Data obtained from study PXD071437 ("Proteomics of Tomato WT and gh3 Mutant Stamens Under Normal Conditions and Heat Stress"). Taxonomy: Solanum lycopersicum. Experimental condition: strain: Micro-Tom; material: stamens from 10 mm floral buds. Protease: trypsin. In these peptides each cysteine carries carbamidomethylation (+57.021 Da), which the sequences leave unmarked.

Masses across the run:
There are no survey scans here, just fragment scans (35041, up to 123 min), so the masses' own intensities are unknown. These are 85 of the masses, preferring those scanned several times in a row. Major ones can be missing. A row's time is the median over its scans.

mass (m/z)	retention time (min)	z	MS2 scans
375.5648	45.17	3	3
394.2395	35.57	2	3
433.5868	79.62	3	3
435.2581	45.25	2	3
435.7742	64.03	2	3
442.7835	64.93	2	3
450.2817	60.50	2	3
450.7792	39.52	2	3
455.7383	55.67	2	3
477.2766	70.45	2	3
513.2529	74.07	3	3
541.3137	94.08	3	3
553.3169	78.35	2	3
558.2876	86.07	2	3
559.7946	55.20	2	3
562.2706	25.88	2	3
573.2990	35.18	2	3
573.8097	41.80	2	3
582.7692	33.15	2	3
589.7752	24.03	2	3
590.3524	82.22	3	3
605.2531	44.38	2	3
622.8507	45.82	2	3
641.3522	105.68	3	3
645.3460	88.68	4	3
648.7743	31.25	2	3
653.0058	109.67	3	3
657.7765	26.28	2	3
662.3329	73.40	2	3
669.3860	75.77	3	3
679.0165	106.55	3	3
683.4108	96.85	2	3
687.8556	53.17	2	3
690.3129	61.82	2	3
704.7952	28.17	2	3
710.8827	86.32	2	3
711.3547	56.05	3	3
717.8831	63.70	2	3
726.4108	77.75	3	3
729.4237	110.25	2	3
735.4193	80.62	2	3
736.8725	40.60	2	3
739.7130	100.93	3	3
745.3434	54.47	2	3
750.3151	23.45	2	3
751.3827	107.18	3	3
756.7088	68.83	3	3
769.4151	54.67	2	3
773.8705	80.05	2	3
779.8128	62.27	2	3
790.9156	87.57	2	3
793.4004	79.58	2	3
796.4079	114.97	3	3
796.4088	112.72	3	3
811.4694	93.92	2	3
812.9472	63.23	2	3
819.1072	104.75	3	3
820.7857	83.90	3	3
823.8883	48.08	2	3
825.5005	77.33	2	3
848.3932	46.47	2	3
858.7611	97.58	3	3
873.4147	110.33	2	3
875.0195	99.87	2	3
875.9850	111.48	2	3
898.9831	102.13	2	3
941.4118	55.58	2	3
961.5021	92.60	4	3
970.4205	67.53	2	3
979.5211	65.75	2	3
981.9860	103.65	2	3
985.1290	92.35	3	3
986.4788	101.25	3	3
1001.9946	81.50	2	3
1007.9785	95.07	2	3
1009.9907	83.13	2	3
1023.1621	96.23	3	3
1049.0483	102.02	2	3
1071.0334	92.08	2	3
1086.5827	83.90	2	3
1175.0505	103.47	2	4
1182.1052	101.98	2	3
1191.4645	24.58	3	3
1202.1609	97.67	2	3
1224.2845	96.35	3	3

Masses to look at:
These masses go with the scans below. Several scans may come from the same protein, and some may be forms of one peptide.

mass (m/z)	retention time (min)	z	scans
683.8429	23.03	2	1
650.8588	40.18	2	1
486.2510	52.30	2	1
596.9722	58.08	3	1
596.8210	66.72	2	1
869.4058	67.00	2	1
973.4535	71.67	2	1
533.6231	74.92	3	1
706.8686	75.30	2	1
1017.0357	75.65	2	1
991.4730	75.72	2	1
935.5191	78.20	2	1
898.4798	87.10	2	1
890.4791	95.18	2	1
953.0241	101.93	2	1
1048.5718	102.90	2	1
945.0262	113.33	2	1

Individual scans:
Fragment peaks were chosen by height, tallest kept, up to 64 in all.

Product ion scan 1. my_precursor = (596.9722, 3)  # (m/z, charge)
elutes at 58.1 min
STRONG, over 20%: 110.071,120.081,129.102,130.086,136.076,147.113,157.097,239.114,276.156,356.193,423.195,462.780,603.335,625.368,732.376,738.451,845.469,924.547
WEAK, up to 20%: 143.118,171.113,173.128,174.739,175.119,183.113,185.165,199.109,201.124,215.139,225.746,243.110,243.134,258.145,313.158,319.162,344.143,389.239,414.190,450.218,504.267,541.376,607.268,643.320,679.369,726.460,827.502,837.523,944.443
Interpretation: THKFESDVIEVDLEK, 99%
Peak annotations: 147.113 is y1, 276.156 is y2, 389.239 is y3, 504.267 is y4, 603.335 is y5, 732.376 is y6, 845.469 is y7, 239.114 is b2, 643.320 is b5, 423.195 is b7(2+), 944.443 is b8, 129.102 is y1-18, 130.086 is y1-17, 258.145 is y2-18, 313.158 is b5-18(2+), 414.190 is b7-18(2+), 215.139 is IE-28 internal, 243.134 is IE internal, 344.143 is EVD internal, 110.071 is H immonium, 120.081 is F immonium

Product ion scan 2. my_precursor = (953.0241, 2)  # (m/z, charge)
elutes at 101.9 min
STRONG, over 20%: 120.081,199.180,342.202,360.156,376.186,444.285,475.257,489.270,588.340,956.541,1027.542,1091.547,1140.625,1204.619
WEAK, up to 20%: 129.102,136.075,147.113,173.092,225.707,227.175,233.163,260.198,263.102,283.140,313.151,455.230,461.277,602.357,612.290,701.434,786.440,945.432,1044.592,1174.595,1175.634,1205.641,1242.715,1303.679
Interpretation: LIDFLVLPNM(ox)ASISDIK, 99%
Peak annotations: 147.113 is y1, 260.198 is y2, 1091.547 is y10, 1204.619 is y11, 1303.679 is y12, 227.175 is b2, 342.202 is b3, 489.270 is b4, 602.357 is b5, 701.434 is b6, 129.102 is y1-18, 1027.542 is y10-64, 1140.625 is y11-64, 199.180 is a2, 461.277 is a4, 376.186 is IDF internal, 475.257 is DFLV internal, 120.081 is F immonium

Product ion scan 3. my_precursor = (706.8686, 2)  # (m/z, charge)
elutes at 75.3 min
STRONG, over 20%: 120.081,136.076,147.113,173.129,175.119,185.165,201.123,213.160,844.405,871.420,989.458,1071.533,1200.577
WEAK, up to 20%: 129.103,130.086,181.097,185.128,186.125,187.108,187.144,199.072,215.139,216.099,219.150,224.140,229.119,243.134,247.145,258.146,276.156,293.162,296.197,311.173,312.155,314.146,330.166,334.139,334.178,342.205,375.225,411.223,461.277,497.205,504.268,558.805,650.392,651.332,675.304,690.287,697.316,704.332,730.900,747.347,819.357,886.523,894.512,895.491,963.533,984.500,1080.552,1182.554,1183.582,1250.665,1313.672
Interpretation: VLESLYGFEVEK, 99%
Peak annotations: 147.113 is y1, 276.156 is y2, 375.225 is y3, 504.268 is y4, 651.332 is y5, 871.420 is y7, 984.500 is y8, 1071.533 is y9, 1200.577 is y10, 1313.672 is y11, 213.160 is b2, 342.205 is b3, 129.103 is y1-18, 130.086 is y1-17, 258.146 is y2-18, 1182.554 is y10-18, 411.223 is b4-18, 185.165 is a2, 173.129 is SL-28 internal, 201.123 is SL internal, 215.139 is LE-28 internal, 229.119 is EV internal, 243.134 is LE internal, 312.155 is LES-18 internal, 330.166 is LES internal, 334.139 is GFE internal, 334.178 is LYG internal, 497.205 is YGFE internal, 120.081 is F immonium, 136.076 is Y immonium

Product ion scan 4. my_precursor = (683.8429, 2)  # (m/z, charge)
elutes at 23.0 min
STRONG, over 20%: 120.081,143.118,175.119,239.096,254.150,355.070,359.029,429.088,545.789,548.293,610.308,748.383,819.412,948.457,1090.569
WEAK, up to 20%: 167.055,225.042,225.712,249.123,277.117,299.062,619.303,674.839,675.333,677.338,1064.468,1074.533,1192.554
Interpretation: RASEIFDEMLR, 70%
Peak annotations: 175.119 is y1, 548.293 is y4, 819.412 is b7, 948.457 is b8, 674.839 is prec-18(2+), 675.333 is prec-17(2+), 120.081 is F immonium

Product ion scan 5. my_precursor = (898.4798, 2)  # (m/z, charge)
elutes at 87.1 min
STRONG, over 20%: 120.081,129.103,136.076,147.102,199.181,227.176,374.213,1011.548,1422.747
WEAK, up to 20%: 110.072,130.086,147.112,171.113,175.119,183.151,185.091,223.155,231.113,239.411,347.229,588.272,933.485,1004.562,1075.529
Interpretation: LLM(ox)PSSFSNITEISLK, 90%
Peak annotations: 147.112 is y1, 347.229 is y3, 1004.562 is y9, 1422.747 is y13, 227.176 is b2, 374.213 is b3, 129.103 is y1-18, 130.086 is y1-17, 199.181 is a2, 185.091 is PS internal, 120.081 is F immonium

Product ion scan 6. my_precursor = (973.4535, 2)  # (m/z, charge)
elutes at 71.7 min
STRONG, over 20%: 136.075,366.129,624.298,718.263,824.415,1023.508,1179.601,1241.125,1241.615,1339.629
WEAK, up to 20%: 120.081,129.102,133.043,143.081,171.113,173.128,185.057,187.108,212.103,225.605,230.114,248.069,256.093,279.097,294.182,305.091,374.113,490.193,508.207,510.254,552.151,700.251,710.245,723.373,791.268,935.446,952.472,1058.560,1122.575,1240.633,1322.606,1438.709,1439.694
Interpretation: AASYDVCGVAQTVNSEFK, 99%
Peak annotations: 294.182 is y2, 510.254 is y4, 624.298 is y5, 723.373 is y6, 824.415 is y7, 952.472 is y8, 1023.508 is y9, 1122.575 is y10, 1179.601 is y11, 1339.629 is y12, 1438.709 is y13, 143.081 is b2, 230.114 is b3, 508.207 is b5, 1322.606 is b13, 129.102 is y1-18, 935.446 is y8-17, 212.103 is b3-18, 490.193 is b5-18, 171.113 is VA internal, 279.097 is YD internal, 366.129 is SYD internal, 120.081 is F immonium, 133.043 is C(cam) immonium, 136.075 is Y immonium

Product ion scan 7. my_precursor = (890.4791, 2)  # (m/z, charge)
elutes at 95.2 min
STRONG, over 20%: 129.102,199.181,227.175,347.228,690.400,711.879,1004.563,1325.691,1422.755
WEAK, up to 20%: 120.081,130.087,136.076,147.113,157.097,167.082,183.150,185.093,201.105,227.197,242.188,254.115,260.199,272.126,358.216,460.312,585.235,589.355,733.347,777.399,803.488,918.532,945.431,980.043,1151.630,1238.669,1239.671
Against scan 5, this peptide measures about 16.00 Da lighter. Shared peaks include scan 5's b2, y1, y3, y9 and y13. Moved by the same mass: that scan's b3 to 358.216.
Interpretation: LLMPSSFSNITEISLK, 99%
Peak annotations: 147.113 is y1, 260.199 is y2, 347.228 is y3, 460.312 is y4, 589.355 is y5, 690.400 is y6, 803.488 is y7, 1004.563 is y9, 1151.630 is y10, 1238.669 is y11, 1325.691 is y12, 1422.755 is y13, 711.879 is y13(2+), 777.399 is y14(2+), 227.175 is b2, 358.216 is b3, 129.102 is y1-18, 130.087 is y1-17, 242.188 is y2-18, 199.181 is a2, 157.097 is PS-28 internal, 167.082 is PS-18 internal, 185.093 is PS internal, 254.115 is PSS-18 internal, 272.126 is PSS internal, 120.081 is F immonium, 1239.671 is y11 M+1

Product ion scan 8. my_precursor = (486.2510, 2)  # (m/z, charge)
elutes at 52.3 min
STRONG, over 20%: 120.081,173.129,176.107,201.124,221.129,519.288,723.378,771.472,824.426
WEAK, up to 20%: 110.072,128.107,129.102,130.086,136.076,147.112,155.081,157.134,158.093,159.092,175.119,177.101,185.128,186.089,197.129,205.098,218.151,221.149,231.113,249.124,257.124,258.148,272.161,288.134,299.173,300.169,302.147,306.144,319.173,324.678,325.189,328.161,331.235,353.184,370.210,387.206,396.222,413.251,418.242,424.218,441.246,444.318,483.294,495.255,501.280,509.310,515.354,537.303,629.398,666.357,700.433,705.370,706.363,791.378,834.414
Interpretation: FTGFTVSGR, 99%
Peak annotations: 175.119 is y1, 319.173 is y3, 418.242 is y4, 519.288 is y5, 666.357 is y6, 723.378 is y7, 824.426 is y8, 249.124 is b2, 306.144 is b3, 158.093 is y1-17, 302.147 is y3-17, 501.280 is y5-18, 324.678 is y6-18(2+), 705.370 is y7-18, 353.184 is y7-18(2+), 231.113 is b2-18, 288.134 is b3-18, 221.129 is a2, 173.129 is TV-28 internal, 177.101 is GF-28 internal, 201.124 is TV internal, 205.098 is GF internal, 120.081 is F immonium

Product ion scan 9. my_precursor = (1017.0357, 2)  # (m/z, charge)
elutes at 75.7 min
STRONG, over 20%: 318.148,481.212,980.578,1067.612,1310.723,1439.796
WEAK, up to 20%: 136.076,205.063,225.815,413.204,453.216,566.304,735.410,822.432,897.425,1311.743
Interpretation: LGM(ox)YIEGSVSPPLNDVVVK, 90%
Peak annotations: 980.578 is y9, 1067.612 is y10, 1310.723 is y13, 318.148 is b3, 481.212 is b4, 453.216 is a4, 205.063 is GM(ox) internal, 136.076 is Y immonium

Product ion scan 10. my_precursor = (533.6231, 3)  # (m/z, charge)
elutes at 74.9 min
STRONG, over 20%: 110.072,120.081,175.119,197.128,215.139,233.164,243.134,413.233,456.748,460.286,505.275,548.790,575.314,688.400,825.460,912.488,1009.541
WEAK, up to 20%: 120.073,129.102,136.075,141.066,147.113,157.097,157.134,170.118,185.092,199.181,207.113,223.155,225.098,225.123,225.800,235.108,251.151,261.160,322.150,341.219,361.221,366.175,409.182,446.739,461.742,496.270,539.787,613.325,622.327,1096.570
Interpretation: ELLFSPSHIDVSVR, 99%
Peak annotations: 175.119 is y1, 361.221 is y3, 460.286 is y4, 575.314 is y5, 688.400 is y6, 825.460 is y7, 413.233 is y7(2+), 912.488 is y8, 456.748 is y8(2+), 1009.541 is y9, 505.275 is y9(2+), 1096.570 is y10, 548.790 is y10(2+), 622.327 is y11(2+), 243.134 is b2, 496.270 is y9-18(2+), 539.787 is y10-18(2+), 613.325 is y11-18(2+), 225.123 is b2-18, 215.139 is a2, 157.097 is SP-28 internal, 185.092 is SP internal, 207.113 is FS-28 internal, 223.155 is HI-28 internal, 225.098 is SH internal, 233.164 is LF-28 internal, 235.108 is FS internal, 251.151 is HI internal, 261.160 is LF internal, 322.150 is PSH internal, 366.175 is HID internal, 409.182 is SPSH internal, 110.072 is H immonium, 120.081 is F immonium

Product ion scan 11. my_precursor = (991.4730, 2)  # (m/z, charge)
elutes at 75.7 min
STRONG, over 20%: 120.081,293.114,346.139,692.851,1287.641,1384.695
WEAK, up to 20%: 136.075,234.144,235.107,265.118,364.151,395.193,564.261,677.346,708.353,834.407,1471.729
Interpretation: EYAFSPPAEAIELGSGESK, 90%
Peak annotations: 234.144 is y2, 564.261 is y6, 677.346 is y7, 1287.641 is y13, 1384.695 is y14, 692.851 is y14(2+), 1471.729 is y15, 293.114 is b2, 364.151 is b3, 346.139 is b3-18, 265.118 is a2, 235.107 is YA internal, 395.193 is PPAE internal, 120.081 is F immonium, 136.075 is Y immonium

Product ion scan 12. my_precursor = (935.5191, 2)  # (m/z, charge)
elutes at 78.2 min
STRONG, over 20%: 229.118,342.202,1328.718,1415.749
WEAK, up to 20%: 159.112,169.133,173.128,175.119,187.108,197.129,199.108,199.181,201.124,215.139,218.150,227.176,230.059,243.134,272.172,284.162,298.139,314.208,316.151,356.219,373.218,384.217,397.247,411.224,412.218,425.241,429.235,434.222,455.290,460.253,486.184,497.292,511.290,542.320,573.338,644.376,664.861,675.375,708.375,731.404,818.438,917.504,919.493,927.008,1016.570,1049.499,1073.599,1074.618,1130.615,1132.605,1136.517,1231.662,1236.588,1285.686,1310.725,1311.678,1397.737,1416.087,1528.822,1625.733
Interpretation: VELLSPTGGVVSSALSTPR, 99%
Peak annotations: 175.119 is y1, 272.172 is y2, 373.218 is y3, 460.253 is y4, 573.338 is y5, 644.376 is y6, 731.404 is y7, 818.438 is y8, 917.504 is y9, 1016.570 is y10, 1073.599 is y11, 1130.615 is y12, 1231.662 is y13, 1328.718 is y14, 664.861 is y14(2+), 1415.749 is y15, 708.375 is y15(2+), 1528.822 is y16, 229.118 is b2, 342.202 is b3, 455.290 is b4, 542.320 is b5, 1311.678 is y14-17, 1397.737 is y15-18, 201.124 is a2, 314.208 is a3, 927.008 is prec-17(2+), 159.112 is VS-28 internal, 187.108 is VS internal, 199.108 is PT internal, 199.181 is LL-28 internal, 215.139 is EL-28 internal, 227.176 is LL internal, 243.134 is EL internal, 356.219 is ELL internal, 412.218 is PTGGV internal, 511.290 is PTGGVV internal

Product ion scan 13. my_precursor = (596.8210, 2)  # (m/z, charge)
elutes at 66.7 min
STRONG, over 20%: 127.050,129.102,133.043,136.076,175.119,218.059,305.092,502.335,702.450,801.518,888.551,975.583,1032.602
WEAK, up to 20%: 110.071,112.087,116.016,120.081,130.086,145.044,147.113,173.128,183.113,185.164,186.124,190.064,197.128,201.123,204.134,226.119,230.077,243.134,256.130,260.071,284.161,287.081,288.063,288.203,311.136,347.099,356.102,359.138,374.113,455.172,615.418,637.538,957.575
Interpretation: CGSSVSLTLLR, 99%
Peak annotations: 175.119 is y1, 288.203 is y2, 502.335 is y4, 615.418 is y5, 702.450 is y6, 801.518 is y7, 888.551 is y8, 975.583 is y9, 1032.602 is y10, 218.059 is b2, 305.092 is b3, 957.575 is y9-18, 287.081 is b3-18, 374.113 is b4-18, 133.043 is a1, 190.064 is a2, 173.128 is SL-28 internal, 183.113 is SL-18 internal, 201.123 is SL internal, 112.087 is R-17 immonium

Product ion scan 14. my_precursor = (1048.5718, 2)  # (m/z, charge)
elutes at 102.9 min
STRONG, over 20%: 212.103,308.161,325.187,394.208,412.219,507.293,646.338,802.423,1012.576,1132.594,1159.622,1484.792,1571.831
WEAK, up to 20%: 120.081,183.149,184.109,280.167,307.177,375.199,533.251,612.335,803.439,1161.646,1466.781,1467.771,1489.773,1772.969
Interpretation: NPLSISPDLFPIGVIQEEK, 99%
Peak annotations: 533.251 is y4, 646.338 is y5, 802.423 is y7, 1012.576 is y9, 1159.622 is y10, 1484.792 is y13, 1571.831 is y14, 212.103 is b2, 325.187 is b3, 412.219 is b4, 612.335 is b6, 1466.781 is y13-18, 1467.771 is y13-17, 307.177 is b3-18, 308.161 is b3-17, 394.208 is b4-18, 507.293 is b5-18, 184.109 is a2, 120.081 is F immonium

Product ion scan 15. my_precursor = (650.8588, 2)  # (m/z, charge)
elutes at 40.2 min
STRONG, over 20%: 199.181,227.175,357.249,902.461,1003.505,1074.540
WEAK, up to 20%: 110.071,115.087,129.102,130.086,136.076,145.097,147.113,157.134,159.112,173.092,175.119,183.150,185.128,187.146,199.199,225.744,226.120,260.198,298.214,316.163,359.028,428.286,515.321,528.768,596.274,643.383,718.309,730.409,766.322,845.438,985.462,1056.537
Interpretation: IIATGDSQSAPLK, 99%
Peak annotations: 147.113 is y1, 260.198 is y2, 357.249 is y3, 428.286 is y4, 515.321 is y5, 643.383 is y6, 730.409 is y7, 845.438 is y8, 902.461 is y9, 1003.505 is y10, 1074.540 is y11, 227.175 is b2, 298.214 is b3, 129.102 is y1-18, 130.086 is y1-17, 1056.537 is y11-18, 528.768 is y11-18(2+), 199.181 is a2, 145.097 is AT-28 internal, 157.134 is IA-28 internal, 173.092 is AT internal, 185.128 is IA internal

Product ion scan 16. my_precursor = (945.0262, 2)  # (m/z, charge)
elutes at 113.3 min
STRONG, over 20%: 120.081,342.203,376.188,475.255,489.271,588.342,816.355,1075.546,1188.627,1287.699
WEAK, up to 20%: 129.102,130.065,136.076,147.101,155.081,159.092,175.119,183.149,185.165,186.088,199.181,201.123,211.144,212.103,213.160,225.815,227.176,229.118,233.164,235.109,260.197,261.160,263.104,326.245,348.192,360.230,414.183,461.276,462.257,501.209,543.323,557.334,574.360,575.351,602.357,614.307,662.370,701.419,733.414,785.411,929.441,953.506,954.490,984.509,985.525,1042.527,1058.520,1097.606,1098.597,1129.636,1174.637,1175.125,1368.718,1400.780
Compared with scan 2, this peptide measures about 16.00 Da lighter. Recurring here: scan 2's b2, b3, b4, b5, b6 and y2. Shifted by that mass: that scan's y10 to 1075.546, y11 to 1188.627, y12 to 1287.699.
Interpretation: LIDFLVLPNMASISDIK, 99%
Peak annotations: 260.197 is y2, 462.257 is y4, 662.370 is y6, 733.414 is y7, 1075.546 is y10, 1188.627 is y11, 1287.699 is y12, 1400.780 is y13, 227.176 is b2, 342.203 is b3, 489.271 is b4, 602.357 is b5, 701.419 is b6, 129.102 is y1-18, 557.334 is y5-18, 1058.520 is y10-17, 199.181 is a2, 461.276 is a4, 574.360 is a5, 183.149 is LP-28 internal, 185.165 is LV-28 internal, 201.123 is SI internal, 211.144 is LP internal, 212.103 is PN internal, 213.160 is LV internal, 229.118 is ID internal, 233.164 is FL-28 internal, 235.109 is DF-28 internal, 261.160 is FL internal, 263.104 is DF internal, 326.245 is LVL internal, 360.230 is FLV internal, 376.188 is IDF internal, 414.183 is PNMA internal, 475.255 is DFLV internal, 120.081 is F immonium

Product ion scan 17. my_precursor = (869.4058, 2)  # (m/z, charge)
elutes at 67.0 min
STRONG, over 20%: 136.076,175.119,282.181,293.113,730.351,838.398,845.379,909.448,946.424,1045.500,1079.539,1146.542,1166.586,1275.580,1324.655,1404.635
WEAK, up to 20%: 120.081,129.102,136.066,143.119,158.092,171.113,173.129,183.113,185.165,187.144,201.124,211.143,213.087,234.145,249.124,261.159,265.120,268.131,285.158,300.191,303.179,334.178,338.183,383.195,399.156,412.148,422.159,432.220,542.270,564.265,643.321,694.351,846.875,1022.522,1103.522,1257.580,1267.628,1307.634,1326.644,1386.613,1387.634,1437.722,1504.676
Interpretation: GLYEETVTDSTGFYR, 99%
Peak annotations: 175.119 is y1, 338.183 is y2, 542.270 is y4, 643.321 is y5, 730.351 is y6, 845.379 is y7, 946.424 is y8, 1045.500 is y9, 1146.542 is y10, 1275.580 is y11, 1404.635 is y12, 171.113 is b2, 334.178 is b3, 158.092 is y1-17, 1257.580 is y11-18, 1386.613 is y12-18, 143.119 is a2, 265.120 is YE-28 internal, 293.113 is YE internal, 422.159 is YEE internal, 120.081 is F immonium, 136.076 is Y immonium
Likely co-fragmented peptide: VTVLGTSGLAGSYVEQR [z=2] - 201.124 is b2, 300.191 is b3, 303.179 is y2, 432.220 is y3, 694.351 is y5, 909.448 is y8, 1022.522 is y9, 1166.586 is y11, 1267.628 is y12, 1324.655 is y13

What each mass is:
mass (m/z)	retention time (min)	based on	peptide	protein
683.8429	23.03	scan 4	RASEIFDEMLR (uncertain)	Uncharacterized protein (A0A3Q7GSY1), if the peptide is right
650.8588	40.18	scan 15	IIATGDSQSAPLK	Uncharacterized protein (A0A3Q7GSY1)
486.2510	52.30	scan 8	FTGFTVSGR	Uncharacterized protein (A0A3Q7GSY1)
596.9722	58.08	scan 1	THKFESDVIEVDLEK	Uncharacterized protein (A0A3Q7GSY1)
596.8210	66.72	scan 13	CGSSVSLTLLR	Uncharacterized protein (A0A3Q7GSY1)
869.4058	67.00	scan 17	GLYEETVTDSTGFYR	Uncharacterized protein (A0A3Q7GSY1)
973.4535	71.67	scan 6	AASYDVCGVAQTVNSEFK	Uncharacterized protein (A0A3Q7GSY1)
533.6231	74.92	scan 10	ELLFSPSHIDVSVR	Uncharacterized protein (A0A3Q7GSY1)
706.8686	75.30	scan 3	VLESLYGFEVEK	Large ribosomal subunit protein uL23m (A0A3Q7IRI1)
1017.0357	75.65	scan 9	LGM(ox)YIEGSVSPPLNDVVVK	Uncharacterized protein (A0A3Q7GSY1)
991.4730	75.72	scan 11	EYAFSPPAEAIELGSGESK	Uncharacterized protein (A0A3Q7GSY1)
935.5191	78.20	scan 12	VELLSPTGGVVSSALSTPR	Uncharacterized protein (A0A3Q7GSY1)
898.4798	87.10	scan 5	LLM(ox)PSSFSNITEISLK	Large ribosomal subunit protein uL23m (A0A3Q7IRI1)
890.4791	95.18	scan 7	LLMPSSFSNITEISLK	Large ribosomal subunit protein uL23m (A0A3Q7IRI1)
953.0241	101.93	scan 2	LIDFLVLPNM(ox)ASISDIK	a variant or close relative of Uncharacterized protein (A0A3Q7GSY1)
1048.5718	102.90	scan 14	NPLSISPDLFPIGVIQEEK	Large ribosomal subunit protein uL23m (A0A3Q7IRI1)
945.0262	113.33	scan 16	LIDFLVLPNMASISDIK	a variant or close relative of Uncharacterized protein (A0A3Q7GSY1)

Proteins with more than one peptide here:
- Scans 1, 2, 6, 8, 9, 10, 11, 12, 13, 15, 16 and 17: 11 peptides of Uncharacterized protein (A0A3Q7GSY1) or of its close relatives. Scan 4 may belong here too.
- Scans 3, 5, 7 and 14: 3 peptides of Large ribosomal subunit protein uL23m (LOC101256642, A0A3Q7IRI1). These scans cover residues 19-34, 47-58 and 90-108 of its 188 residues.